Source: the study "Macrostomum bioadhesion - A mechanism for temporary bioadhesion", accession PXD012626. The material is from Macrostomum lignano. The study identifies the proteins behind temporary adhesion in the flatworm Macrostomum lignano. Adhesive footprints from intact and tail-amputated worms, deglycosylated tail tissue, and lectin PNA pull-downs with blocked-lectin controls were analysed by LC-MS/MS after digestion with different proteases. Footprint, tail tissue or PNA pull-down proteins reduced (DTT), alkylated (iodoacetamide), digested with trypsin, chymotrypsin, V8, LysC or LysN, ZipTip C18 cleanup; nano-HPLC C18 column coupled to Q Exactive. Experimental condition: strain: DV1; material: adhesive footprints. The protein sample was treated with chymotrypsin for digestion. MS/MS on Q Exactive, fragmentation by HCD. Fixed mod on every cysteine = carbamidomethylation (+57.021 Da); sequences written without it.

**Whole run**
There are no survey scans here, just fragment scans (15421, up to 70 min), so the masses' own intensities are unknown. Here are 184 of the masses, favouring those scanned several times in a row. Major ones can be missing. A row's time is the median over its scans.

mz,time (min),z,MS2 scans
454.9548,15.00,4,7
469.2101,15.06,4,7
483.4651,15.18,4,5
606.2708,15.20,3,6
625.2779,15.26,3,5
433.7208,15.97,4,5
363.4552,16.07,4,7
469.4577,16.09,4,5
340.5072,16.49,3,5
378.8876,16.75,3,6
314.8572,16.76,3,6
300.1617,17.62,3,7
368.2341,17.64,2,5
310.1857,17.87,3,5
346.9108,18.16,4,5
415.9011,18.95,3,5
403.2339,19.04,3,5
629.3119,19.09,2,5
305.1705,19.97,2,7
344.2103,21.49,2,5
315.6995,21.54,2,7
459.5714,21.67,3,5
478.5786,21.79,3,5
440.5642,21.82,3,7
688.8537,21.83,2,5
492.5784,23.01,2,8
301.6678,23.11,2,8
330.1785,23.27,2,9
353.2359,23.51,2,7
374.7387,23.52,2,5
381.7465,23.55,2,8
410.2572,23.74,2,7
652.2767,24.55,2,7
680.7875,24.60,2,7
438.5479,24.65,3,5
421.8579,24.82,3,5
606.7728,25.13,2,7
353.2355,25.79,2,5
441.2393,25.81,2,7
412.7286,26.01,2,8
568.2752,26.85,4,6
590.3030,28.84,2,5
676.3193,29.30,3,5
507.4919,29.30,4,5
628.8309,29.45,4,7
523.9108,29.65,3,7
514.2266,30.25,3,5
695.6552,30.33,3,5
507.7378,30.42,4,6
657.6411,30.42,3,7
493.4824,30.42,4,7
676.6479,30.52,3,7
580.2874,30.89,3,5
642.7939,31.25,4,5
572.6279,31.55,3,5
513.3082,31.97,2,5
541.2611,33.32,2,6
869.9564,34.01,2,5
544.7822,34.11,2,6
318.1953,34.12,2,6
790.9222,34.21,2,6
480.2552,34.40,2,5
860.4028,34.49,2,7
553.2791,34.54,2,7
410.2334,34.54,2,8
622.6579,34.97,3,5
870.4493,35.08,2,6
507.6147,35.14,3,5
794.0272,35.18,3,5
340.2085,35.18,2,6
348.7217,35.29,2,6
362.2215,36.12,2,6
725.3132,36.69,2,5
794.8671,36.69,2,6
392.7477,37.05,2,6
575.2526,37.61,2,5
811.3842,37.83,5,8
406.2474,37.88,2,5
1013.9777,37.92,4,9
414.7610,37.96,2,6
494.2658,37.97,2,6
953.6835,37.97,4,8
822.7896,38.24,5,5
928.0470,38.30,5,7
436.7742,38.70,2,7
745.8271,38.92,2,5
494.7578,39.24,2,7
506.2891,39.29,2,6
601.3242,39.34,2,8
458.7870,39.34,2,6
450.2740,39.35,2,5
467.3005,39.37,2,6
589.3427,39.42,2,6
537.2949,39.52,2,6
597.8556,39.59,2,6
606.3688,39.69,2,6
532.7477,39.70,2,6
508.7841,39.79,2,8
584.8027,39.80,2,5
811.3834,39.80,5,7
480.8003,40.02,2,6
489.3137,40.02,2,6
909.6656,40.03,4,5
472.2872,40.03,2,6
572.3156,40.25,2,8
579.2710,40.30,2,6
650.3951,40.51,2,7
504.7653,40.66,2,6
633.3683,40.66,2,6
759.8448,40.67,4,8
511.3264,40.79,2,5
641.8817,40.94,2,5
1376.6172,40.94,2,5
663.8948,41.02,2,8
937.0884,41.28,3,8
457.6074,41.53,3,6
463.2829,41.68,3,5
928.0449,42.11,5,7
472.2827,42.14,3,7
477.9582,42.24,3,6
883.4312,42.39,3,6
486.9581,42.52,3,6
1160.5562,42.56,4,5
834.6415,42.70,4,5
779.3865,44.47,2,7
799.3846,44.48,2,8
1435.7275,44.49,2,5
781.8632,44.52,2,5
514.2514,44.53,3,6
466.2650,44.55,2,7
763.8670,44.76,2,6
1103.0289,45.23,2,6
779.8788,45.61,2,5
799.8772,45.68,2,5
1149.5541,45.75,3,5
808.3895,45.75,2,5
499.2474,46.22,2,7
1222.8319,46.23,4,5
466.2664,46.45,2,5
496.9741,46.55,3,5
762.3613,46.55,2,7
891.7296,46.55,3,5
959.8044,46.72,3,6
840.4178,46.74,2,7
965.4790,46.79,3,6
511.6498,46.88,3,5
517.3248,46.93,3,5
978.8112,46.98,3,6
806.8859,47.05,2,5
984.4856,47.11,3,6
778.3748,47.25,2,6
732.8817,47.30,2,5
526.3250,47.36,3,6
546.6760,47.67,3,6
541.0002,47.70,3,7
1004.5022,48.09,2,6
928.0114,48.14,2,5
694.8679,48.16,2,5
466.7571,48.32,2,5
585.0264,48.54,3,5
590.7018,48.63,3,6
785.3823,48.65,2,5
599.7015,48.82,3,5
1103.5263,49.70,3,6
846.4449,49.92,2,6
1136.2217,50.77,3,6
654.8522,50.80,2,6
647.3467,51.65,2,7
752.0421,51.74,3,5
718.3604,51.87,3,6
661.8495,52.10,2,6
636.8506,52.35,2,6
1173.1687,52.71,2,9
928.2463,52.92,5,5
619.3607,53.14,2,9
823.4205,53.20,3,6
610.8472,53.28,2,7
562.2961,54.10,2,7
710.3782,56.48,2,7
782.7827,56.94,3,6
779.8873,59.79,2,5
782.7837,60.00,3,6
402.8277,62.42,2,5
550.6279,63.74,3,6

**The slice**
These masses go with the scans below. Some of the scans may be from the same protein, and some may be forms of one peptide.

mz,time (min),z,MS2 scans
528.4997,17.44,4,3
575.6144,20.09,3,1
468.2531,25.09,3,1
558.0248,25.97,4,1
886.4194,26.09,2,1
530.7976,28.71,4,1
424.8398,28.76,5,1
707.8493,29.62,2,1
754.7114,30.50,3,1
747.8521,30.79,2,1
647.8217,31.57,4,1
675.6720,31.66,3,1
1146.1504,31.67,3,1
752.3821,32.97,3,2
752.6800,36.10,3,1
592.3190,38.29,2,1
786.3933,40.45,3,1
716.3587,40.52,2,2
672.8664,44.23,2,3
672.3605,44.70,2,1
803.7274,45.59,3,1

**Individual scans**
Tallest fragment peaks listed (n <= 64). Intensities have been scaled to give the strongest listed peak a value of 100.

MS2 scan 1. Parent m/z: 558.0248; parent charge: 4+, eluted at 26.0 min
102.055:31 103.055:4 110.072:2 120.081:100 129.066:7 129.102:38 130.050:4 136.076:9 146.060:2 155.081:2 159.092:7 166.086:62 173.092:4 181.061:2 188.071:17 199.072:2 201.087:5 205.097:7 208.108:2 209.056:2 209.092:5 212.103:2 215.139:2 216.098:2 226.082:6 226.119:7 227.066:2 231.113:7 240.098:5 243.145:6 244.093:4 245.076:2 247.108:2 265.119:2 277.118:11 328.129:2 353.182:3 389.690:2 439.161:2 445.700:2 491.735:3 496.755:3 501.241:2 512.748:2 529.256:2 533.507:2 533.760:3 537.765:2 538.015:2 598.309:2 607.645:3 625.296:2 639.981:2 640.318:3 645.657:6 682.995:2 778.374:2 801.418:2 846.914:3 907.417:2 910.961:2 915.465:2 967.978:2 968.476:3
Best candidate: KNKYEDEINKRTTAENEF 90%
Protein: Keratin, type II cytoskeletal 5 (KRT5, P13647, Homo sapiens) (or a close relative), a common contaminant
Matched peaks:
102.055 31 immonium E
103.055 4 none
110.072 2 none
120.081 100 immonium F
129.066 7 none
129.102 38 none
130.050 4 none
136.076 9 immonium Y
146.060 2 none
155.081 2 int TA-H2O
159.092 7 none
166.086 62 y1
173.092 4 int TA
181.061 2 none
188.071 17 none
199.072 2 none
201.087 5 int AE
205.097 7 none
208.108 2 none
209.056 2 none
209.092 5 none
212.103 2 none
215.139 2 none
216.098 2 int EN-CO
226.082 6 int EN-H2O
226.119 7 b2-NH3
227.066 2 int ED-H2O
231.113 7 none
240.098 5 none
243.145 6 b2
244.093 4 int EN
245.076 2 int ED
247.108 2 none
265.119 2 none
277.118 11 y2-H2O
328.129 2 none
353.182 3 none
389.690 2 b6^2
439.161 2 none
445.700 2 b7-NH3^2
491.735 3 none
496.755 3 none
501.241 2 none
512.748 2 none
529.256 2 none
533.507 2 none
533.760 3 none
537.765 2 none
538.015 2 none
598.309 2 none
607.645 3 b15^3
625.296 2 none
639.981 2 none
640.318 3 none
645.657 6 b16^3
682.995 2 none
778.374 2 b6
801.418 2 none
846.914 3 none
907.417 2 b7
910.961 2 b15^2
915.465 2 none
967.978 2 b16^2
968.476 3 b16^2 M+1

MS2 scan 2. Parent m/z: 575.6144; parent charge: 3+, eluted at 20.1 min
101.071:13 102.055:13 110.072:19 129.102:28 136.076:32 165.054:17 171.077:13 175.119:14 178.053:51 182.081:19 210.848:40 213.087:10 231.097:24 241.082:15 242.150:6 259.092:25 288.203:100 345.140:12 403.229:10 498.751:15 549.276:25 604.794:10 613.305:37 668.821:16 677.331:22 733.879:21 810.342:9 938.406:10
Best candidate: EELQQTAGRHGDDLR 99%
Protein: Keratin, type II cytoskeletal 5 (KRT5, P13647, Homo sapiens) (or a close relative), a common contaminant
Matched peaks:
101.071 13 immonium Q
102.055 13 a1
110.072 19 immonium H
129.102 28 none
136.076 32 none
165.054 17 none
171.077 13 none
175.119 14 y1
178.053 51 none
182.081 19 none
210.848 40 none
213.087 10 none
231.097 24 a2
241.082 15 b2-H2O
242.150 6 int LQ
259.092 25 b2
288.203 100 y2
345.140 12 none
403.229 10 y3
498.751 15 y9^2
549.276 25 y10^2
604.794 10 y11-NH3^2
613.305 37 y11^2
668.821 16 y12-NH3^2
677.331 22 y12^2
733.879 21 y13^2
810.342 9 none
938.406 10 none

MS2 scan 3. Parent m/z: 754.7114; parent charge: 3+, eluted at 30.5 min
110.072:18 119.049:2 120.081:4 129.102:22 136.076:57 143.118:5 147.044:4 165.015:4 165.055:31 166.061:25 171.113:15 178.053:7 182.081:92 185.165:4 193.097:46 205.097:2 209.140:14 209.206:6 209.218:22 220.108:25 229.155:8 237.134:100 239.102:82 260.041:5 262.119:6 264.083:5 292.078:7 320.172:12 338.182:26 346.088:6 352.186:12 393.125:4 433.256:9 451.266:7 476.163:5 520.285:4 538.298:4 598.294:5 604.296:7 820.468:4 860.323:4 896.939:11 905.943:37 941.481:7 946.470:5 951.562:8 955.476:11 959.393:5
Best candidate: VHTISKTAIKDAAEDDDVIGY via the M+1 peak 90%
Protein: VWFD domain-containing protein (A0A1I8GGF5)
Matched peaks:
110.072 18 immonium H
119.049 2 none
120.081 4 none
129.102 22 none
136.076 57 immonium Y
143.118 5 int IG-CO
147.044 4 none
165.015 4 none
165.055 31 none
166.061 25 none
171.113 15 int IG
178.053 7 none
182.081 92 y1
185.165 4 none
193.097 46 none
205.097 2 none
209.140 14 a2
209.206 6 none
209.218 22 none
220.108 25 none
229.155 8 none
237.134 100 b2
239.102 82 y2
260.041 5 none
262.119 6 none
264.083 5 none
292.078 7 none
320.172 12 b3-H2O
338.182 26 b3
346.088 6 int DDD
352.186 12 y3
393.125 4 none
433.256 9 b4-H2O
451.266 7 b4
476.163 5 none
520.285 4 b5-H2O
538.298 4 b5
598.294 5 none
604.296 7 none
820.468 4 b8-H2O
860.323 4 none
896.939 11 b17-H2O^2
905.943 37 b17^2
941.481 7 none
946.470 5 b18-H2O^2
951.562 8 b9
955.476 11 b18^2
959.393 5 none

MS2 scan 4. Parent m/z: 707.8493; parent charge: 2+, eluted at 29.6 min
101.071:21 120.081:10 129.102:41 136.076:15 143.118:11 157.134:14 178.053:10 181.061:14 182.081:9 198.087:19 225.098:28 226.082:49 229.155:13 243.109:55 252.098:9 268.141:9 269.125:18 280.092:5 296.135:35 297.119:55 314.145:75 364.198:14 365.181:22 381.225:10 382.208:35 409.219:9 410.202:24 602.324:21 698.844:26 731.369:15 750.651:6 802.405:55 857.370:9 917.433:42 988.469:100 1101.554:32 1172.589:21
Best candidate: QNAIADAEQRGEL 99%
Protein: Keratin, type II cytoskeletal 5 (KRT5, P13647, Homo sapiens) (or a close relative), a common contaminant
Matched peaks:
101.071 21 a1
120.081 10 none
129.102 41 none
136.076 15 none
143.118 11 none
157.134 14 none
178.053 10 none
181.061 14 none
182.081 9 none
198.087 19 none
225.098 28 b2-H2O
226.082 49 b2-NH3
229.155 13 none
243.109 55 b2
252.098 9 none
268.141 9 none
269.125 18 none
280.092 5 none
296.135 35 b3-H2O
297.119 55 b3-NH3
314.145 75 b3
364.198 14 none
365.181 22 none
381.225 10 none
382.208 35 none
409.219 9 b4-H2O
410.202 24 b4-NH3
602.324 21 y5
698.844 26 precursor-H2O^2
731.369 15 y6
750.651 6 none
802.405 55 y7
857.370 9 none
917.433 42 y8
988.469 100 y9
1101.554 32 y10
1172.589 21 y11

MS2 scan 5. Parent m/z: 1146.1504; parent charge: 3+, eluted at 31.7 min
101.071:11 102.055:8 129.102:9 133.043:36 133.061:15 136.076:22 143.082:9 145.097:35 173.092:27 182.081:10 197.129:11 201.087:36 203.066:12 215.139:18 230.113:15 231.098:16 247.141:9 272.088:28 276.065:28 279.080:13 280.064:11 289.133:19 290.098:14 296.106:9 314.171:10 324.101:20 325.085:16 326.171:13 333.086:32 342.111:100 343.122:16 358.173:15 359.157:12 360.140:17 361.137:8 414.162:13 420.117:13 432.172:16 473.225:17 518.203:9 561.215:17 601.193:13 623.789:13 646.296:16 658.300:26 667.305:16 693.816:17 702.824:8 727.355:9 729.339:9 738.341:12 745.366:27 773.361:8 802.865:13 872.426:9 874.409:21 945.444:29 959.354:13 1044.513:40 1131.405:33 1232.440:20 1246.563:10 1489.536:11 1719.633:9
Best candidate: TAGQCKVEAVSDSAAEITEEQTGDRDSSGDCY 99%
Protein: VWFD domain-containing protein (A0A1I8GGF5)
Matched peaks:
101.071 11 immonium Q
102.055 8 immonium E
129.102 9 none
133.043 36 immonium C(cam)
133.061 15 none
136.076 22 immonium Y
143.082 9 int AA
145.097 35 a2
173.092 27 b2
182.081 10 y1
197.129 11 int IT-H2O
201.087 36 int EA
203.066 12 int SD
215.139 18 int IT
230.113 15 b3
231.098 16 int TE
247.141 9 none
272.088 28 int SDS-H2O
276.065 28 int DC
279.080 13 none
280.064 11 none
289.133 19 int CK
290.098 14 int SDS
296.106 9 none
314.171 10 int AEI
324.101 20 y2-H2O
325.085 16 none
326.171 13 none
333.086 32 int GDC
342.111 100 y2
343.122 16 none
358.173 15 b4
359.157 12 int EQT
360.140 17 int TEE
361.137 8 int SDSA
414.162 13 none
420.117 13 int SGDC
432.172 16 none
473.225 17 b9^2
518.203 9 b5
561.215 17 none
601.193 13 y5
623.789 13 b12^2
646.296 16 b6
658.300 26 b13-H2O^2
667.305 16 b13^2
693.816 17 b14-H2O^2
702.824 8 b14^2
727.355 9 b7-H2O
729.339 9 b15-H2O^2
738.341 12 b15^2
745.366 27 b7
773.361 8 none
802.865 13 b16^2
872.426 9 none
874.409 21 b8
945.444 29 b9
959.354 13 y8
1044.513 40 b10
1131.405 33 y10
1232.440 20 y11
1246.563 10 b12
1489.536 11 y13
1719.633 9 y15

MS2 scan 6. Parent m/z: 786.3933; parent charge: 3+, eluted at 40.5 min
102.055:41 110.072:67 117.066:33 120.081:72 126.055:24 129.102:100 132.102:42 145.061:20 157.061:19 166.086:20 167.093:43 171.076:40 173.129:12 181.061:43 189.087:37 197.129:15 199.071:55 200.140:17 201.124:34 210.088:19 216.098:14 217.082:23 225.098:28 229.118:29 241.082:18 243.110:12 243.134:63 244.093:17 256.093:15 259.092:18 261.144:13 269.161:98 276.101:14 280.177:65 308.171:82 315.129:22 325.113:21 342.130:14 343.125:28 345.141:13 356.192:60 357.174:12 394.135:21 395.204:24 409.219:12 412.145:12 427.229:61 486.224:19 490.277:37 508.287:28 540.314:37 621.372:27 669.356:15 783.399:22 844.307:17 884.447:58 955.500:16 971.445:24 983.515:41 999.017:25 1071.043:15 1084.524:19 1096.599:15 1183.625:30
Best candidate: ESGSSGDNQLAKSLVTNEIASHL 99%
Protein: VWFD domain-containing protein (A0A1I8GGF5)
Matched peaks:
102.055 41 a1
110.072 67 immonium H
117.066 33 int SG-CO
120.081 72 none
126.055 24 none
129.102 100 none
132.102 42 y1
145.061 20 int SG
157.061 19 none
166.086 20 none
167.093 43 none
171.076 40 none
173.129 12 int SL-CO
181.061 43 none
189.087 37 a2
197.129 15 none
199.071 55 b2-H2O
200.140 17 int AK
201.124 34 int SL
210.088 19 none
216.098 14 int TN
217.082 23 b2
225.098 28 int SH
229.118 29 none
241.082 18 none
243.110 12 int NQ
243.134 63 int EI
244.093 17 int NE
256.093 15 b3-H2O
259.092 18 none
261.144 13 none
269.161 98 y2
276.101 14 none
280.177 65 none
308.171 82 none
315.129 22 none
325.113 21 none
342.130 14 none
343.125 28 b4-H2O
345.141 13 int TNE
356.192 60 y3
357.174 12 int NEI
394.135 21 none
395.204 24 none
409.219 12 y4-H2O
412.145 12 none
427.229 61 y4
486.224 19 none
490.277 37 none
508.287 28 none
540.314 37 y5
621.372 27 none
669.356 15 y6
783.399 22 y7
844.307 17 b9-H2O
884.447 58 y8
955.500 16 y18^2
971.445 24 none
983.515 41 y9
999.017 25 y19^2
1071.043 15 y21^2
1084.524 19 none
1096.599 15 y10
1183.625 30 y11

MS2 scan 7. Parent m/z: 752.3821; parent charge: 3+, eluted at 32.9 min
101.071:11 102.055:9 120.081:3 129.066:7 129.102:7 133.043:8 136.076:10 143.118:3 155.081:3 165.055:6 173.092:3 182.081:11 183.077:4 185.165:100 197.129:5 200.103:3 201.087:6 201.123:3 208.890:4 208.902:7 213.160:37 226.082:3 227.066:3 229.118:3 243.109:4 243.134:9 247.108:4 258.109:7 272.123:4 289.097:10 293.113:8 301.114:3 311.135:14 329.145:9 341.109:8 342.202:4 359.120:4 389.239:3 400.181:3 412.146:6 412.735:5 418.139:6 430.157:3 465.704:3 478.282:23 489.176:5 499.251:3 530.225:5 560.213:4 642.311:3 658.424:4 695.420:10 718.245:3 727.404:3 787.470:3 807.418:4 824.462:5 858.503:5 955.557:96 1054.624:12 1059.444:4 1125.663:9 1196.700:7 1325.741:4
Best candidate: LVEDNACGAEAAVPAERIKEL 99%
Protein: VWFD domain-containing protein (A0A1I8GGF5)
Matched peaks:
101.071 11 int GA-CO
102.055 9 immonium E
120.081 3 none
129.066 7 int GA
129.102 7 none
133.043 8 immonium C(cam)
136.076 10 none
143.118 3 none
155.081 3 none
165.055 6 none
173.092 3 int AE-CO
182.081 11 none
183.077 4 int AE-H2O
185.165 100 a2
197.129 5 int VP
200.103 3 none
201.087 6 int AE
201.123 3 int VE-CO
208.890 4 none
208.902 7 none
213.160 37 b2
226.082 3 none
227.066 3 none
229.118 3 int VE
243.109 4 none
243.134 9 y2-H2O
247.108 4 none
258.109 7 int GAE
272.123 4 int AEA
289.097 10 int ACG
293.113 8 none
301.114 3 int DNA
311.135 14 none
329.145 9 int GAEA
341.109 8 int EDN-H2O
342.202 4 b3
359.120 4 int EDN
389.239 3 y3
400.181 3 none
412.146 6 none
412.735 5 none
418.139 6 int CGAE
430.157 3 int EDNA
465.704 3 none
478.282 23 y8^2
489.176 5 none
499.251 3 none
530.225 5 none
560.213 4 none
642.311 3 b6
658.424 4 y5
695.420 10 int PAERIK
718.245 3 none
727.404 3 y14^2
787.470 3 y6
807.418 4 y15^2
824.462 5 none
858.503 5 y7
955.557 96 y8
1054.624 12 y9
1059.444 4 b10
1125.663 9 y10
1196.700 7 y11
1325.741 4 y12

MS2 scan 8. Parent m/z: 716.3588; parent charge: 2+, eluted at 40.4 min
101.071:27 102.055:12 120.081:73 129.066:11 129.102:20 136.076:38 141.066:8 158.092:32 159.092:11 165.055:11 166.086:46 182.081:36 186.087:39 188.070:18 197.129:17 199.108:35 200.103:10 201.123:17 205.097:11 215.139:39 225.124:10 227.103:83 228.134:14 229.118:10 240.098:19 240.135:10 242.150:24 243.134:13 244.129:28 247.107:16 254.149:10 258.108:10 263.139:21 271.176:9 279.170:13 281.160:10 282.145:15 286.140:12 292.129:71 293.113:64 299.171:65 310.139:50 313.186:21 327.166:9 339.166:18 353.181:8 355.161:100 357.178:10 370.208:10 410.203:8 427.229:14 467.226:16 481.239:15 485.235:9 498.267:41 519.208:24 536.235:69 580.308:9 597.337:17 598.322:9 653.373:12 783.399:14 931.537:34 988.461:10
Best candidate: NALQAVADLPEQY 99%
Protein: VWFD domain-containing protein (A0A1I8GGF5)
Matched peaks:
101.071 27 immonium Q
102.055 12 immonium E
120.081 73 none
129.066 11 none
129.102 20 none
136.076 38 immonium Y
141.066 8 none
158.092 32 a2
159.092 11 none
165.055 11 none
166.086 46 none
182.081 36 y1
186.087 39 b2
188.070 18 none
197.129 17 none
199.108 35 none
200.103 10 none
201.123 17 none
205.097 11 none
215.139 39 none
225.124 10 none
227.103 83 none
228.134 14 none
229.118 10 none
240.098 19 none
240.135 10 none
242.150 24 int AVA
243.134 13 none
244.129 28 none
247.107 16 none
254.149 10 none
258.108 10 none
263.139 21 none
271.176 9 a3
279.170 13 none
281.160 10 b3-H2O
282.145 15 b3-NH3
286.140 12 int VAD
292.129 71 y2-H2O
293.113 64 y2-NH3
299.171 65 b3
310.139 50 y2
313.186 21 int ALQ
327.166 9 none
339.166 18 none
353.181 8 none
355.161 100 int PEQ
357.178 10 int AVAD
370.208 10 int QAVA
410.203 8 b4-NH3
427.229 14 b4
467.226 16 none
481.239 15 b5-NH3
485.235 9 none
498.267 41 b5
519.208 24 y4-NH3
536.235 69 y4
580.308 9 b6-NH3
597.337 17 b6
598.322 9 none
653.373 12 none
783.399 14 b8
931.537 34 none
988.461 10 y9-NH3

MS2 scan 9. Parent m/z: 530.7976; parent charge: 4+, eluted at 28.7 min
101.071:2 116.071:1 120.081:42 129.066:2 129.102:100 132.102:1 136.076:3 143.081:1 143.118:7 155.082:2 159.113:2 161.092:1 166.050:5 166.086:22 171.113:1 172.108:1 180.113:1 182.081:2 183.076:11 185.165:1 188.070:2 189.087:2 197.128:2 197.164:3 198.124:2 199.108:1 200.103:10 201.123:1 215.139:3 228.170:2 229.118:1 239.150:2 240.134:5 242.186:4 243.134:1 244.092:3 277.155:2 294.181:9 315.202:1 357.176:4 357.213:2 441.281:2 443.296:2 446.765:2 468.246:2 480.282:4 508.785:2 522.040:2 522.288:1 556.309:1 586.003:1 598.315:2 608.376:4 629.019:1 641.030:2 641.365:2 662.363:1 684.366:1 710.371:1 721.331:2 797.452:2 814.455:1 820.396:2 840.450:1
Best candidate: AQKIDQLKSTDGNLKSVKF 99%
Protein: VWFD domain-containing protein (A0A1I8GGF5)
Matched peaks:
101.071 2 immonium Q
116.071 1 none
120.081 42 immonium F
129.066 2 none
129.102 100 none
132.102 1 none
136.076 3 none
143.081 1 none
143.118 7 none
155.082 2 none
159.113 2 none
161.092 1 none
166.050 5 none
166.086 22 y1
171.113 1 none
172.108 1 a2
180.113 1 none
182.081 2 none
183.076 11 b2-NH3
185.165 1 none
188.070 2 none
189.087 2 none
197.128 2 y3^2
197.164 3 none
198.124 2 none
199.108 1 none
200.103 10 b2
201.123 1 none
215.139 3 none
228.170 2 none
229.118 1 none
239.150 2 none
240.134 5 none
242.186 4 none
243.134 1 none
244.092 3 none
277.155 2 y2-NH3
294.181 9 y2
315.202 1 int KSV
357.176 4 int IDQ
357.213 2 int KID
441.281 2 b4
443.296 2 int KSVK
446.765 2 y8^2
468.246 2 none
480.282 4 y4
508.785 2 none
522.040 2 none
522.288 1 y14^3
556.309 1 b5
586.003 1 none
598.315 2 y11^2
608.376 4 y5
629.019 1 none
641.030 2 y17^3
641.365 2 y17^3 M+1
662.363 1 y12^2
684.366 1 b6
710.371 1 none
721.331 2 none
797.452 2 b7
814.455 1 none
820.396 2 none
840.450 1 y15^2

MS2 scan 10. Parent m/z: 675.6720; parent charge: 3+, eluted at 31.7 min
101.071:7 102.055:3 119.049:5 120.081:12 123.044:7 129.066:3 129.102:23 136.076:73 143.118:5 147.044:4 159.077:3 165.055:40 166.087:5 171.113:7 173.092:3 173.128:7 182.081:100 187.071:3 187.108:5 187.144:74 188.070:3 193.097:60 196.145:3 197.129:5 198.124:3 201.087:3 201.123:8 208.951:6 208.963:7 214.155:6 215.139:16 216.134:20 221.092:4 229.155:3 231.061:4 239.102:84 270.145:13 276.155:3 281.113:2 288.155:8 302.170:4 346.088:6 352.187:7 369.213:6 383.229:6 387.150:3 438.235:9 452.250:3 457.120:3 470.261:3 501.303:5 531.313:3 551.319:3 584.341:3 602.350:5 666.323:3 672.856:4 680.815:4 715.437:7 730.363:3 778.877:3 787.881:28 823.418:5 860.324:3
Best candidate: TISKTAIKDAAEDDDVIGY 99%
Protein: VWFD domain-containing protein (A0A1I8GGF5)
Matched peaks:
101.071 7 none
102.055 3 immonium E
119.049 5 none
120.081 12 none
123.044 7 none
129.066 3 none
129.102 23 none
136.076 73 immonium Y
143.118 5 int IG-CO
147.044 4 none
159.077 3 int DA-CO
165.055 40 none
166.087 5 none
171.113 7 int IG
173.092 3 int TA
173.128 7 int IS-CO
182.081 100 y1
187.071 3 int DA
187.108 5 none
187.144 74 a2
188.070 3 none
193.097 60 none
196.145 3 none
197.129 5 b2-H2O
198.124 3 int SK-H2O
201.087 3 int AE
201.123 8 int IS
208.951 6 none
208.963 7 none
214.155 6 none
215.139 16 b2
216.134 20 int SK
221.092 4 y2-H2O
229.155 3 none
231.061 4 int DD
239.102 84 y2
270.145 13 none
276.155 3 none
281.113 2 none
288.155 8 none
302.170 4 b3
346.088 6 int DDD
352.187 7 y3
369.213 6 none
383.229 6 none
387.150 3 int DAAE
438.235 9 none
452.250 3 none
457.120 3 none
470.261 3 none
501.303 5 none
531.313 3 b5
551.319 3 none
584.341 3 b6-H2O
602.350 5 b6
666.323 3 none
672.856 4 b13^2
680.815 4 none
715.437 7 b7
730.363 3 b14^2
778.877 3 b15-H2O^2
787.881 28 b15^2
823.418 5 none
860.324 3 none

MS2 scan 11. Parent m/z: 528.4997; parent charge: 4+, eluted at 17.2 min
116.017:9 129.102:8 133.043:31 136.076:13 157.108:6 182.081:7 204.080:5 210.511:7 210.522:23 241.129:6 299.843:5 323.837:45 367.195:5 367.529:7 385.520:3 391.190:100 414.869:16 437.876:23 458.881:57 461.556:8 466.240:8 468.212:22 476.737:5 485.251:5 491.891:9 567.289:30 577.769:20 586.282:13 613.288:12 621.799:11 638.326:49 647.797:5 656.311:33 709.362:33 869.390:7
Best candidate: RRQERQDSDACAATRQY 99%
Protein: VWFD domain-containing protein (A0A1I8GGF5)
Matched peaks:
116.017 9 none
129.102 8 none
133.043 31 immonium C(cam)
136.076 13 immonium Y
157.108 6 b2^2
182.081 7 y1
204.080 5 none
210.511 7 none
210.522 23 none
241.129 6 none
299.843 5 none
323.837 45 b7^3
367.195 5 none
367.529 7 none
385.520 3 none
391.190 100 b9^3
414.869 16 b10^3
437.876 23 none
458.881 57 none
461.556 8 none
466.240 8 y3
468.212 22 b11^3
476.737 5 b7-NH3^2
485.251 5 b7^2
491.891 9 b12^3
567.289 30 y4
577.769 20 b9-NH3^2
586.282 13 b9^2
613.288 12 b10-NH3^2
621.799 11 b10^2
638.326 49 y5
647.797 5 none
656.311 33 none
709.362 33 y6
869.390 7 y7

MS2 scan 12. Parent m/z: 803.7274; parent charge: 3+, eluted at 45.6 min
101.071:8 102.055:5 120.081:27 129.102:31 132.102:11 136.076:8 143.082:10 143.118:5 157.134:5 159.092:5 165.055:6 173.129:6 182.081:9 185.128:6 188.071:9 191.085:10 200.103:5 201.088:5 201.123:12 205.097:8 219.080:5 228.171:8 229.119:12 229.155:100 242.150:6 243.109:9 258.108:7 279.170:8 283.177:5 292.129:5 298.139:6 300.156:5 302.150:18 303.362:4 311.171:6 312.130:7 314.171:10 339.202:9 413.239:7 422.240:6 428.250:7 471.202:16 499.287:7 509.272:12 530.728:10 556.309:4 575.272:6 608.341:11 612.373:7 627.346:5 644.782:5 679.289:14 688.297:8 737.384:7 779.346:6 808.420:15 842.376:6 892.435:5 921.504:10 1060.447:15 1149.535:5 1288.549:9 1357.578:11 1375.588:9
Best candidate: SMDNNRNLDLDSIIAEVKAQY 99%
Protein: Keratin, type II cytoskeletal 5 (KRT5, P13647, Homo sapiens) (or a close relative), a common contaminant
Matched peaks:
101.071 8 immonium Q
102.055 5 immonium E
120.081 27 none
129.102 31 none
132.102 11 none
136.076 8 immonium Y
143.082 10 none
143.118 5 none
157.134 5 none
159.092 5 none
165.055 6 none
173.129 6 none
182.081 9 y1
185.128 6 none
188.071 9 none
191.085 10 a2
200.103 5 none
201.088 5 none
201.123 12 none
205.097 8 none
219.080 5 b2
228.171 8 none
229.119 12 none
229.155 100 none
242.150 6 none
243.109 9 none
258.108 7 none
279.170 8 none
283.177 5 none
292.129 5 y2-H2O
298.139 6 none
300.156 5 int AEV
302.150 18 none
303.362 4 none
311.171 6 none
312.130 7 none
314.171 10 int IAE
339.202 9 none
413.239 7 int IAEV
422.240 6 none
428.250 7 int AEVK
471.202 16 none
499.287 7 none
509.272 12 y4
530.728 10 b9^2
556.309 4 none
575.272 6 none
608.341 11 y5
612.373 7 none
627.346 5 none
644.782 5 b11^2
679.289 14 b12-H2O^2
688.297 8 b12^2
737.384 7 y6
779.346 6 none
808.420 15 y7
842.376 6 none
892.435 5 none
921.504 10 y8
1060.447 15 b9
1149.535 5 none
1288.549 9 b11
1357.578 11 b12-H2O
1375.588 9 b12

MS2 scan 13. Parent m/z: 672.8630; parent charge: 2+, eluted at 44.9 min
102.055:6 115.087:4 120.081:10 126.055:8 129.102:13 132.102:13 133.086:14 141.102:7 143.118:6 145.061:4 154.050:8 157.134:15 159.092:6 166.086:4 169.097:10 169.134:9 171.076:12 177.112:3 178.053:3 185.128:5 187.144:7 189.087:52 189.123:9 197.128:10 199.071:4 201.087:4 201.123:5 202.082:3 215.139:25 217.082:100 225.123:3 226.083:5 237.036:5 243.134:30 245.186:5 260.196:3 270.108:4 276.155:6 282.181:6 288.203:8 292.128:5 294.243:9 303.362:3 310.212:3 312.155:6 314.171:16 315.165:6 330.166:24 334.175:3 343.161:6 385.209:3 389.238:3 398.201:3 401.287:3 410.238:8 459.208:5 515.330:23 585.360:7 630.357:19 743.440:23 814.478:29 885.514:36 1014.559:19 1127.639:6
Best candidate: SELEAALDNLRL via the M+1 peak 99%
Protein: VWFD domain-containing protein (A0A1I8GGF5)
Matched peaks:
102.055 6 immonium E
115.087 4 none
120.081 10 none
126.055 8 none
129.102 13 none
132.102 13 y1
133.086 14 none
141.102 7 none
143.118 6 none
145.061 4 none
154.050 8 none
157.134 15 int AL-CO
159.092 6 none
166.086 4 none
169.097 10 none
169.134 9 none
171.076 12 none
177.112 3 none
178.053 3 none
185.128 5 int AL
187.144 7 none
189.087 52 a2
189.123 9 none
197.128 10 none
199.071 4 b2-H2O
201.087 4 int EA
201.123 5 none
202.082 3 none
215.139 25 int EL-CO
217.082 100 b2
225.123 3 int EL-H2O
226.083 5 none
237.036 5 none
243.134 30 int EL
245.186 5 none
260.196 3 none
270.108 4 none
276.155 6 none
282.181 6 none
288.203 8 y2
292.128 5 none
294.243 9 none
303.362 3 none
310.212 3 none
312.155 6 b3-H2O
314.171 16 int LEA
315.165 6 none
330.166 24 b3
334.175 3 none
343.161 6 int LDN
385.209 3 int LEAA
389.238 3 none
398.201 3 none
401.287 3 y3
410.238 8 none
459.208 5 b4
515.330 23 y4
585.360 7 none
630.357 19 y5
743.440 23 y6
814.478 29 y7
885.514 36 y8
1014.559 19 y9
1127.639 6 y10

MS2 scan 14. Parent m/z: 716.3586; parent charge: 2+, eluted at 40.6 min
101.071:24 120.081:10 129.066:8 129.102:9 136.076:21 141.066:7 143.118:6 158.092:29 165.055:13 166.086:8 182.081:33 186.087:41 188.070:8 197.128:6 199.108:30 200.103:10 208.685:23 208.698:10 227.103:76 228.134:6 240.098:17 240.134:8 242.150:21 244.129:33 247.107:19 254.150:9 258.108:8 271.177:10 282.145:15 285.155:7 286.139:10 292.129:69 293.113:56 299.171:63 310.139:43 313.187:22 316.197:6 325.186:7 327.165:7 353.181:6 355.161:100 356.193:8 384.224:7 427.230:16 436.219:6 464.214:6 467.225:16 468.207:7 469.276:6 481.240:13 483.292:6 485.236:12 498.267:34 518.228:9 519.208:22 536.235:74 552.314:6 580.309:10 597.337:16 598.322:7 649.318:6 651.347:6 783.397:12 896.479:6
The same precursor as scan 8 and at about the same time. The peaks in common include scan 8's b3, b4, b5, b6, b8, y1, y2 and y4.
Best candidate: NALQAVADLPEQY 99%
Protein: VWFD domain-containing protein (A0A1I8GGF5)
Matched peaks:
101.071 24 immonium Q
120.081 10 none
129.066 8 none
129.102 9 none
136.076 21 immonium Y
141.066 7 none
143.118 6 none
158.092 29 a2
165.055 13 none
166.086 8 none
182.081 33 y1
186.087 41 b2
188.070 8 none
197.128 6 none
199.108 30 int PE-CO
200.103 10 int QA
208.685 23 none
208.698 10 none
227.103 76 int PE
228.134 6 none
240.098 17 int EQ-H2O
240.134 8 none
242.150 21 int LQ
244.129 33 none
247.107 19 none
254.150 9 none
258.108 8 int EQ
271.177 10 a3
282.145 15 b3-NH3
285.155 7 none
286.139 10 int VAD
292.129 69 y2-H2O
293.113 56 y2-NH3
299.171 63 b3
310.139 43 y2
313.187 22 int ALQ
316.197 6 none
325.186 7 none
327.165 7 none
353.181 6 none
355.161 100 int PEQ
356.193 8 none
384.224 7 int ALQA
427.230 16 b4
436.219 6 none
464.214 6 none
467.225 16 none
468.207 7 none
469.276 6 none
481.240 13 b5-NH3
483.292 6 none
485.236 12 none
498.267 34 b5
518.228 9 y4-H2O
519.208 22 y4-NH3
536.235 74 y4
552.314 6 none
580.309 10 b6-NH3
597.337 16 b6
598.322 7 none
649.318 6 y5
651.347 6 b7-NH3
783.397 12 b8
896.479 6 b9

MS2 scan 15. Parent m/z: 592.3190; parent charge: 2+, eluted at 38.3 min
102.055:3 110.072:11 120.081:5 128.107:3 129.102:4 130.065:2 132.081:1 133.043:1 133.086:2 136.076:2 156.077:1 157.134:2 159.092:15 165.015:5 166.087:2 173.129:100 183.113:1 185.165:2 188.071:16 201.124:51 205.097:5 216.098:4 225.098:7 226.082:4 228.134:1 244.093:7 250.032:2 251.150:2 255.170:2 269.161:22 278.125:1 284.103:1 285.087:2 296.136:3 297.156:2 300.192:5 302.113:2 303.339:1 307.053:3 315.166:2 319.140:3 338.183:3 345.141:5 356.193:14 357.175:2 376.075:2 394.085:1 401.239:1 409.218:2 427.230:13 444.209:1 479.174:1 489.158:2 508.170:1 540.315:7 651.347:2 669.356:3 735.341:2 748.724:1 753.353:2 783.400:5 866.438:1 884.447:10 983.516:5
Relative to scan 6, this peptide measures about 1173.53 Da lighter. Recurring here: that scan's y2, y3, y4, y5, y6, y7, y8 and y9.
Best candidate: SLVTNEIASHL 99%
Protein: VWFD domain-containing protein (A0A1I8GGF5)
Matched peaks:
102.055 3 immonium E
110.072 11 immonium H
120.081 5 none
128.107 3 none
129.102 4 none
130.065 2 none
132.081 1 none
133.043 1 none
133.086 2 none
136.076 2 none
156.077 1 none
157.134 2 none
159.092 15 none
165.015 5 none
166.087 2 none
173.129 100 a2
183.113 1 b2-H2O
185.165 2 none
188.071 16 none
201.124 51 b2
205.097 5 none
216.098 4 int TN
225.098 7 int SH
226.082 4 int NE-H2O
228.134 1 none
244.093 7 int NE
250.032 2 none
251.150 2 y2-H2O
255.170 2 none
269.161 22 y2
278.125 1 int ASH-H2O
284.103 1 none
285.087 2 none
296.136 3 int ASH
297.156 2 int VTN-H2O
300.192 5 b3
302.113 2 none
303.339 1 none
307.053 3 none
315.166 2 int VTN
319.140 3 none
338.183 3 y3-H2O
345.141 5 int TNE
356.193 14 y3
357.175 2 int NEI
376.075 2 none
394.085 1 none
401.239 1 b4
409.218 2 y4-H2O
427.230 13 y4
444.209 1 int VTNE
479.174 1 none
489.158 2 none
508.170 1 none
540.315 7 y5
651.347 2 y6-H2O
669.356 3 y6
735.341 2 none
748.724 1 none
753.353 2 none
783.400 5 y7
866.438 1 y8-H2O
884.447 10 y8
983.516 5 y9

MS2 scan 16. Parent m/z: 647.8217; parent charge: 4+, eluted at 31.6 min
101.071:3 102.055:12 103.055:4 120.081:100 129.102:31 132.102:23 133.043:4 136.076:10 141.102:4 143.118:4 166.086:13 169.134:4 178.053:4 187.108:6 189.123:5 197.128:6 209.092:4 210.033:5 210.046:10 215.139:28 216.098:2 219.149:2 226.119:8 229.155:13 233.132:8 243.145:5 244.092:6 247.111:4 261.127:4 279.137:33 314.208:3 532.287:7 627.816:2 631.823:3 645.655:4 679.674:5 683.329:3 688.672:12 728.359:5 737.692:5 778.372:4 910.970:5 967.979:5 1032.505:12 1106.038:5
Against scan 1, this peptide measures about 359.19 Da heavier. Shared peaks include that scan's b2, b6, b16^2 and b16^3.
Best candidate: KNKYEDEINKRTTAENEFVM[+15.9949]L 90%
Protein: Keratin, type II cytoskeletal 5 (KRT5, P13647, Homo sapiens) (or a close relative), a common contaminant
Matched peaks:
101.071 3 none
102.055 12 immonium E
103.055 4 none
120.081 100 immonium F
129.102 31 none
132.102 23 y1
133.043 4 none
136.076 10 immonium Y
141.102 4 none
143.118 4 none
166.086 13 none
169.134 4 none
178.053 4 none
187.108 6 none
189.123 5 none
197.128 6 none
209.092 4 none
210.033 5 none
210.046 10 none
215.139 28 y2-CH4SO
216.098 2 int EN-CO
219.149 2 none
226.119 8 b2-NH3
229.155 13 none
233.132 8 none
243.145 5 b2
244.092 6 int EN
247.111 4 int VM[+15.9949]
261.127 4 y2-H2O
279.137 33 y2
314.208 3 y3-CH4SO
532.287 7 none
627.816 2 none
631.823 3 b10^2
645.655 4 b16^3
679.674 5 none
683.329 3 none
688.672 12 b17^3
728.359 5 none
737.692 5 b18^3
778.372 4 b6
910.970 5 none
967.979 5 b16^2
1032.505 12 b17^2
1106.038 5 b18^2

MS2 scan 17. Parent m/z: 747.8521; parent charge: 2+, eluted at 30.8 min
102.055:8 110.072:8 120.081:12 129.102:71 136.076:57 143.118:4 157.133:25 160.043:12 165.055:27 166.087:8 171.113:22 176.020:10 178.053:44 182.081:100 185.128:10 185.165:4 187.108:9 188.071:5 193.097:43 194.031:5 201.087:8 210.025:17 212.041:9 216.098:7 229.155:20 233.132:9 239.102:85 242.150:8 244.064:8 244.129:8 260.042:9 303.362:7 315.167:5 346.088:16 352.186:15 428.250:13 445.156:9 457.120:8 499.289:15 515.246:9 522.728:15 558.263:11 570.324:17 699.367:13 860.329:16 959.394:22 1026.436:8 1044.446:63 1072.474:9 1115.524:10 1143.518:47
Relative to scan 10, the neutral mass is about 530.30 Da lighter. Recurring here: scan 10's y1, y2 and y3. Moved by the same mass, divided by the ion's charge: that scan's b7 to 185.128 (b2 here), b15^2 to 522.728 (b10^2 here).
Best candidate: AIKDAAEDDDVIGY 99%
Protein: VWFD domain-containing protein (A0A1I8GGF5)
Matched peaks:
102.055 8 immonium E
110.072 8 none
120.081 12 none
129.102 71 none
136.076 57 immonium Y
143.118 4 int IG-CO
157.133 25 a2
160.043 12 none
165.055 27 none
166.087 8 none
171.113 22 int IG
176.020 10 none
178.053 44 none
182.081 100 y1
185.128 10 b2
185.165 4 none
187.108 9 none
188.071 5 none
193.097 43 none
194.031 5 none
201.087 8 int AE
210.025 17 none
212.041 9 none
216.098 7 none
229.155 20 none
233.132 9 none
239.102 85 y2
242.150 8 none
244.064 8 none
244.129 8 int KD
260.042 9 none
303.362 7 none
315.167 5 int KDA
346.088 16 int DDD
352.186 15 y3
428.250 13 b4
445.156 9 int DDDV
457.120 8 none
499.289 15 b5
515.246 9 none
522.728 15 b10^2
558.263 11 none
570.324 17 b6
699.367 13 b7
860.329 16 none
959.394 22 none
1026.436 8 b10-H2O
1044.446 63 b10
1072.474 9 none
1115.524 10 a11
1143.518 47 b11

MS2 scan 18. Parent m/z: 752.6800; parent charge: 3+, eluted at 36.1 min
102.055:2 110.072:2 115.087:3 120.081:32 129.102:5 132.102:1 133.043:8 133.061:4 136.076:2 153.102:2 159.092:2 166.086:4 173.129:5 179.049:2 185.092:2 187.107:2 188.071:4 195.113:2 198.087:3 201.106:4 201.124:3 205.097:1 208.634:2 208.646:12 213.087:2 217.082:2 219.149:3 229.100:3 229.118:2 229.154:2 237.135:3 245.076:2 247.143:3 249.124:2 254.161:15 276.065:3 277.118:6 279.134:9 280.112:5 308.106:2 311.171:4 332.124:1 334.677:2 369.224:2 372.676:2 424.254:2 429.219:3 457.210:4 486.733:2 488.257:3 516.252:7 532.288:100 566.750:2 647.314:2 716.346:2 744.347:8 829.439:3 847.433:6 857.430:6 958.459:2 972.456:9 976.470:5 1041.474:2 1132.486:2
Best candidate: GSRQSPMLDCFETVDPRPY via the M+1 peak 99%
Protein: VWFD domain-containing protein (A0A1I8GGF5)
Matched peaks:
102.055 2 immonium E
110.072 2 none
115.087 3 none
120.081 32 immonium F
129.102 5 none
132.102 1 none
133.043 8 immonium C(cam)
133.061 4 none
136.076 2 immonium Y
153.102 2 none
159.092 2 none
166.086 4 none
173.129 5 int TV-CO
179.049 2 none
185.092 2 int SP
187.107 2 none
188.071 4 none
195.113 2 none
198.087 3 none
201.106 4 int PM-CO
201.124 3 int TV
205.097 1 none
208.634 2 none
208.646 12 none
213.087 2 int DP
217.082 2 none
219.149 3 none
229.100 3 int PM
229.118 2 int LD
229.154 2 none
237.135 3 none
245.076 2 none
247.143 3 none
249.124 2 int FE-CO
254.161 15 int PR
276.065 3 int DC
277.118 6 int FE
279.134 9 y2
280.112 5 int CF-CO
308.106 2 int CF
311.171 4 none
332.124 1 none
334.677 2 none
369.224 2 none
372.676 2 b7^2
424.254 2 none
429.219 3 b4
457.210 4 int PMLD
486.733 2 b9^2
488.257 3 a5
516.252 7 b5
532.288 100 y4
566.750 2 b10^2
647.314 2 y5
716.346 2 a7
744.347 8 b7
829.439 3 a8
847.433 6 y7
857.430 6 b8
958.459 2 y8-H2O
972.456 9 b9
976.470 5 y8
1041.474 2 none
1132.486 2 b10

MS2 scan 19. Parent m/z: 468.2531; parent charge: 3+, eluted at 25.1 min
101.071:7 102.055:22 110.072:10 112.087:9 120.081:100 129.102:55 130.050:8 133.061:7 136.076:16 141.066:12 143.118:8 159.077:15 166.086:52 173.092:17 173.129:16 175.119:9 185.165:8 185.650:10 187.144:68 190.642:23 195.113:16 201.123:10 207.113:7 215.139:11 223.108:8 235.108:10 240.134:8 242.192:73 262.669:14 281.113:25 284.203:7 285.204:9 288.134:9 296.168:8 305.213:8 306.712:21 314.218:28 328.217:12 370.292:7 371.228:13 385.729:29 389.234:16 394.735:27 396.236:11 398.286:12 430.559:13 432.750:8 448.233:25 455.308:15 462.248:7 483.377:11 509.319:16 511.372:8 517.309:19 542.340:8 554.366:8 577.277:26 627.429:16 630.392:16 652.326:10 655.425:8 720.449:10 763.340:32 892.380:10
Best candidate: RKLLEGEECRL 90%
Protein: Keratin, type II cytoskeletal 5 (KRT5, P13647, Homo sapiens) (or a close relative), a common contaminant
Matched peaks:
101.071 7 none
102.055 22 immonium E
110.072 10 none
112.087 9 immonium R-NH3
120.081 100 none
129.102 55 none
130.050 8 none
133.061 7 none
136.076 16 none
141.066 12 none
143.118 8 none
159.077 15 none
166.086 52 none
173.092 17 none
173.129 16 none
175.119 9 none
185.165 8 none
185.650 10 none
187.144 68 none
190.642 23 b3-H2O^2
195.113 16 none
201.123 10 none
207.113 7 none
215.139 11 none
223.108 8 none
235.108 10 none
240.134 8 none
242.192 73 none
262.669 14 none
281.113 25 none
284.203 7 none
285.204 9 b2
288.134 9 none
296.168 8 none
305.213 8 none
306.712 21 none
314.218 28 none
328.217 12 none
370.292 7 a3
371.228 13 none
385.729 29 none
389.234 16 none
394.735 27 none
396.236 11 none
398.286 12 b3
430.559 13 none
432.750 8 none
448.233 25 y3
455.308 15 none
462.248 7 precursor-H2O^3
483.377 11 a4
509.319 16 none
511.372 8 b4
517.309 19 none
542.340 8 none
554.366 8 none
577.277 26 y4
627.429 16 none
630.392 16 none
652.326 10 none
655.425 8 none
720.449 10 none
763.340 32 y6
892.380 10 y7

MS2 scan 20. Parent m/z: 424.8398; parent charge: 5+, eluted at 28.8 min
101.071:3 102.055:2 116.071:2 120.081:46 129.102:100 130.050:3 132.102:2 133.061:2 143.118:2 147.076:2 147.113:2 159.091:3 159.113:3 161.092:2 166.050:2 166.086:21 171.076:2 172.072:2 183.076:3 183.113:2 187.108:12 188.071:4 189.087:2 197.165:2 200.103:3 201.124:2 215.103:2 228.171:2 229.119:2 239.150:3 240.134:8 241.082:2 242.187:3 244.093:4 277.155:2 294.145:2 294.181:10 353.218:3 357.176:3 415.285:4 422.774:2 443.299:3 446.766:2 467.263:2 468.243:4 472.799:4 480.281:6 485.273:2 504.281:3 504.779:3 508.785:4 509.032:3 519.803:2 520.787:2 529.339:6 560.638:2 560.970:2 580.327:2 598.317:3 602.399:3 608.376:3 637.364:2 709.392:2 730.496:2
The same neutral mass as scan 9, at another charge and at about the same time. Recurring here: scan 9's b2, y1, y2, y4, y5, y8^2 and y11^2.
Best candidate: AQKIDQLKSTDGNLKSVKF 99%
Protein: VWFD domain-containing protein (A0A1I8GGF5)
Matched peaks:
101.071 3 immonium Q
102.055 2 none
116.071 2 none
120.081 46 immonium F
129.102 100 none
130.050 3 none
132.102 2 none
133.061 2 none
143.118 2 none
147.076 2 none
147.113 2 none
159.091 3 none
159.113 3 none
161.092 2 none
166.050 2 none
166.086 21 y1
171.076 2 none
172.072 2 none
183.076 3 b2-NH3
183.113 2 none
187.108 12 none
188.071 4 none
189.087 2 none
197.165 2 none
200.103 3 b2
201.124 2 none
215.103 2 none
228.171 2 none
229.119 2 none
239.150 3 none
240.134 8 none
241.082 2 none
242.187 3 none
244.093 4 none
277.155 2 y2-NH3
294.145 2 none
294.181 10 y2
353.218 3 none
357.176 3 int IDQ
415.285 4 none
422.774 2 none
443.299 3 int KSVK
446.766 2 y8^2
467.263 2 none
468.243 4 none
472.799 4 none
480.281 6 y4
485.273 2 int QKID
504.281 3 y9^2
504.779 3 y9^2 M+1
508.785 4 none
509.032 3 none
519.803 2 none
520.787 2 none
529.339 6 none
560.638 2 y15^3
560.970 2 y15^3 M+1
580.327 2 none
598.317 3 y11^2
602.399 3 none
608.376 3 y5
637.364 2 none
709.392 2 none
730.496 2 none

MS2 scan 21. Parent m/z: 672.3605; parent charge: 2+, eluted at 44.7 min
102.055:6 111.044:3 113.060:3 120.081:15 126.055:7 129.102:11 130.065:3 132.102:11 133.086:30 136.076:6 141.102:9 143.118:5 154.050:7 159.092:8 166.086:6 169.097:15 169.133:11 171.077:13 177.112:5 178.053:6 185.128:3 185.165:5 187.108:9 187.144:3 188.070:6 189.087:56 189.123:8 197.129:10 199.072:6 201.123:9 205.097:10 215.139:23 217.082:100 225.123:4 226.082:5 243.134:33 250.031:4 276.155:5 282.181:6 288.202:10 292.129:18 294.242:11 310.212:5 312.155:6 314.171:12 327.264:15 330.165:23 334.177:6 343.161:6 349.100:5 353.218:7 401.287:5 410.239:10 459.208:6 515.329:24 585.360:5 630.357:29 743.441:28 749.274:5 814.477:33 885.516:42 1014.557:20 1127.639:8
Best candidate: SELEAALDNLRL 99%
Protein: VWFD domain-containing protein (A0A1I8GGF5)
Matched peaks:
102.055 6 immonium E
111.044 3 none
113.060 3 none
120.081 15 none
126.055 7 none
129.102 11 none
130.065 3 none
132.102 11 y1
133.086 30 none
136.076 6 none
141.102 9 none
143.118 5 none
154.050 7 none
159.092 8 none
166.086 6 none
169.097 15 none
169.133 11 none
171.077 13 none
177.112 5 none
178.053 6 none
185.128 3 int AL
185.165 5 none
187.108 9 none
187.144 3 none
188.070 6 none
189.087 56 a2
189.123 8 none
197.129 10 none
199.072 6 b2-H2O
201.123 9 none
205.097 10 none
215.139 23 int EL-CO
217.082 100 b2
225.123 4 int EL-H2O
226.082 5 none
243.134 33 int EL
250.031 4 none
276.155 5 none
282.181 6 none
288.202 10 y2
292.129 18 none
294.242 11 none
310.212 5 none
312.155 6 b3-H2O
314.171 12 int LEA
327.264 15 none
330.165 23 b3
334.177 6 none
343.161 6 int LDN
349.100 5 none
353.218 7 none
401.287 5 y3
410.239 10 none
459.208 6 b4
515.329 24 y4
585.360 5 none
630.357 29 y5
743.441 28 y6
749.274 5 none
814.477 33 y7
885.516 42 y8
1014.557 20 y9
1127.639 8 y10

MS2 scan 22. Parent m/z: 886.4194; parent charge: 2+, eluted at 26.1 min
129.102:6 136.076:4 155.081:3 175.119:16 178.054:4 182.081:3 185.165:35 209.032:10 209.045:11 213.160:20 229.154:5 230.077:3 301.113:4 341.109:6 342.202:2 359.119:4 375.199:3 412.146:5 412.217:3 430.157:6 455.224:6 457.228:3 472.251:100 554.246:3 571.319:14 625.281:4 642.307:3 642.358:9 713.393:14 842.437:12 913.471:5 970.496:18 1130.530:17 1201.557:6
Against scan 7, the neutral mass is about 483.30 Da lighter. Recurring here: scan 7's b2, b3 and b6. Moved by the same mass: that scan's y5 to 175.119 (y1 here), y7 to 375.199 (y3 here), y8 to 472.251 (y4 here), y9 to 571.319 (y5 here), y10 to 642.358 (y6 here).
Best candidate: LVEDNACGAEAAVPAER 99%
Protein: VWFD domain-containing protein (A0A1I8GGF5)
Matched peaks:
129.102 6 none
136.076 4 none
155.081 3 none
175.119 16 y1
178.054 4 none
182.081 3 none
185.165 35 a2
209.032 10 none
209.045 11 none
213.160 20 b2
229.154 5 none
230.077 3 int DN
301.113 4 int DNA
341.109 6 int EDN-H2O
342.202 2 b3
359.119 4 int EDN
375.199 3 y3
412.146 5 none
412.217 3 none
430.157 6 int EDNA
455.224 6 y4-NH3
457.228 3 b4
472.251 100 y4
554.246 3 b5-NH3
571.319 14 y5
625.281 4 b6-NH3
642.307 3 b6
642.358 9 y6
713.393 14 y7
842.437 12 y8
913.471 5 y9
970.496 18 y10
1130.530 17 y11
1201.557 6 y12

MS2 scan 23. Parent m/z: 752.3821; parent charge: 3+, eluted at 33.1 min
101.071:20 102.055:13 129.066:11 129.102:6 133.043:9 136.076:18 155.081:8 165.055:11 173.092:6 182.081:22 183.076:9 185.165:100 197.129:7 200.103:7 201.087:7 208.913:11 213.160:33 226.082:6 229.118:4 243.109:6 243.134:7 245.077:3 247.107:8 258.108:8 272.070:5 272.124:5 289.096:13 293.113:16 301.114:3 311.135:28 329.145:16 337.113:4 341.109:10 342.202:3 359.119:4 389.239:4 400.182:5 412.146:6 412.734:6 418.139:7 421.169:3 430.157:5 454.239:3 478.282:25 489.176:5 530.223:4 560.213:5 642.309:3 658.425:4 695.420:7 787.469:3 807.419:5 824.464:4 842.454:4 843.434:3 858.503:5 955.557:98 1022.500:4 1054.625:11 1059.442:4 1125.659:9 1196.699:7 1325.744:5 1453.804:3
Same precursor as scan 7 and at about the same time. Recurring here: scan 7's y7, y8, y8^2, y9, y10, y11, y12 and y15^2.
Best candidate: LVEDNACGAEAAVPAERIKEL 99%
Protein: VWFD domain-containing protein (A0A1I8GGF5)
Matched peaks:
101.071 20 int GA-CO
102.055 13 immonium E
129.066 11 int GA
129.102 6 none
133.043 9 immonium C(cam)
136.076 18 none
155.081 8 none
165.055 11 none
173.092 6 int AE-CO
182.081 22 none
183.076 9 int AE-H2O
185.165 100 a2
197.129 7 int VP
200.103 7 none
201.087 7 int AE
208.913 11 none
213.160 33 b2
226.082 6 none
229.118 4 int VE
243.109 6 none
243.134 7 y2-H2O
245.077 3 int ED
247.107 8 none
258.108 8 int GAE
272.070 5 none
272.124 5 int AEA
289.096 13 int ACG
293.113 16 none
301.114 3 int DNA
311.135 28 none
329.145 16 int GAEA
337.113 4 none
341.109 10 int EDN-H2O
342.202 3 b3
359.119 4 int EDN
389.239 4 y3
400.182 5 none
412.146 6 none
412.734 6 none
418.139 7 int CGAE
421.169 3 none
430.157 5 int EDNA
454.239 3 int PAER
478.282 25 y8^2
489.176 5 none
530.223 4 none
560.213 5 none
642.309 3 b6
658.425 4 y5
695.420 7 int PAERIK
787.469 3 y6
807.419 5 y15^2
824.464 4 none
842.454 4 none
843.434 3 none
858.503 5 y7
955.557 98 y8
1022.500 4 none
1054.625 11 y9
1059.442 4 b10
1125.659 9 y10
1196.699 7 y11
1325.744 5 y12
1453.804 3 y14

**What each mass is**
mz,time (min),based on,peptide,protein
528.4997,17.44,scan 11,RRQERQDSDACAATRQY,VWFD domain-containing protein (A0A1I8GGF5)
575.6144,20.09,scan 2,EELQQTAGRHGDDLR,"KRT5 of Homo sapiens (or a close relative), a contaminant"
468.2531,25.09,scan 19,RKLLEGEECRL,"KRT5 of Homo sapiens (or a close relative), a contaminant"
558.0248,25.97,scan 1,KNKYEDEINKRTTAENEF,"KRT5 of Homo sapiens (or a close relative), a contaminant"
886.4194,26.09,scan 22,LVEDNACGAEAAVPAER,VWFD domain-containing protein (A0A1I8GGF5)
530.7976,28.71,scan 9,AQKIDQLKSTDGNLKSVKF,VWFD domain-containing protein (A0A1I8GGF5)
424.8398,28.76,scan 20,AQKIDQLKSTDGNLKSVKF,VWFD domain-containing protein (A0A1I8GGF5)
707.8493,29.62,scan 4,QNAIADAEQRGEL,"KRT5 of Homo sapiens (or a close relative), a contaminant"
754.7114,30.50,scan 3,VHTISKTAIKDAAEDDDVIGY via the M+1 peak,VWFD domain-containing protein (A0A1I8GGF5)
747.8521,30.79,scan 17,AIKDAAEDDDVIGY,VWFD domain-containing protein (A0A1I8GGF5)
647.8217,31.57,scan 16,KNKYEDEINKRTTAENEFVM[+15.9949]L,"KRT5 of Homo sapiens (or a close relative), a contaminant"
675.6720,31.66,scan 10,TISKTAIKDAAEDDDVIGY,VWFD domain-containing protein (A0A1I8GGF5)
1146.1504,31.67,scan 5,TAGQCKVEAVSDSAAEITEEQTGDRDSSGDCY,VWFD domain-containing protein (A0A1I8GGF5)
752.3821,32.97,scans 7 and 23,LVEDNACGAEAAVPAERIKEL,VWFD domain-containing protein (A0A1I8GGF5)
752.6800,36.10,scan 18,GSRQSPMLDCFETVDPRPY via the M+1 peak,VWFD domain-containing protein (A0A1I8GGF5)
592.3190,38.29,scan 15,SLVTNEIASHL,VWFD domain-containing protein (A0A1I8GGF5)
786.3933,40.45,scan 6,ESGSSGDNQLAKSLVTNEIASHL,VWFD domain-containing protein (A0A1I8GGF5)
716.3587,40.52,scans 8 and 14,NALQAVADLPEQY,VWFD domain-containing protein (A0A1I8GGF5)
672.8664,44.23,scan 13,SELEAALDNLRL via the M+1 peak,VWFD domain-containing protein (A0A1I8GGF5)
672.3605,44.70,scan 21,SELEAALDNLRL,VWFD domain-containing protein (A0A1I8GGF5)
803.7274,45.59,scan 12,SMDNNRNLDLDSIIAEVKAQY,"KRT5 of Homo sapiens (or a close relative), a contaminant"

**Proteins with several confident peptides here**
- Scans 1, 2, 4, 12, 16 and 19: 6 peptides of Keratin, type II cytoskeletal 5 (KRT5, P13647, Homo sapiens), a common contaminant. These scans cover residues 255-275, 326-346, 366-380, 411-423 and 471-481 of its 590 residues.
- Scans 3, 5, 6, 7, 8, 9, 10, 11, 13, 14, 15, 17, 18, 20, 21, 22 and 23: 13 peptides of VWFD domain-containing protein (A0A1I8GGF5). These scans cover residues 3543-3574, 3578-3596, 3601-3617, 3666-3705, 3729-3740, 3750-3762, 3804-3824 and 3875-3897 of its 3924 residues.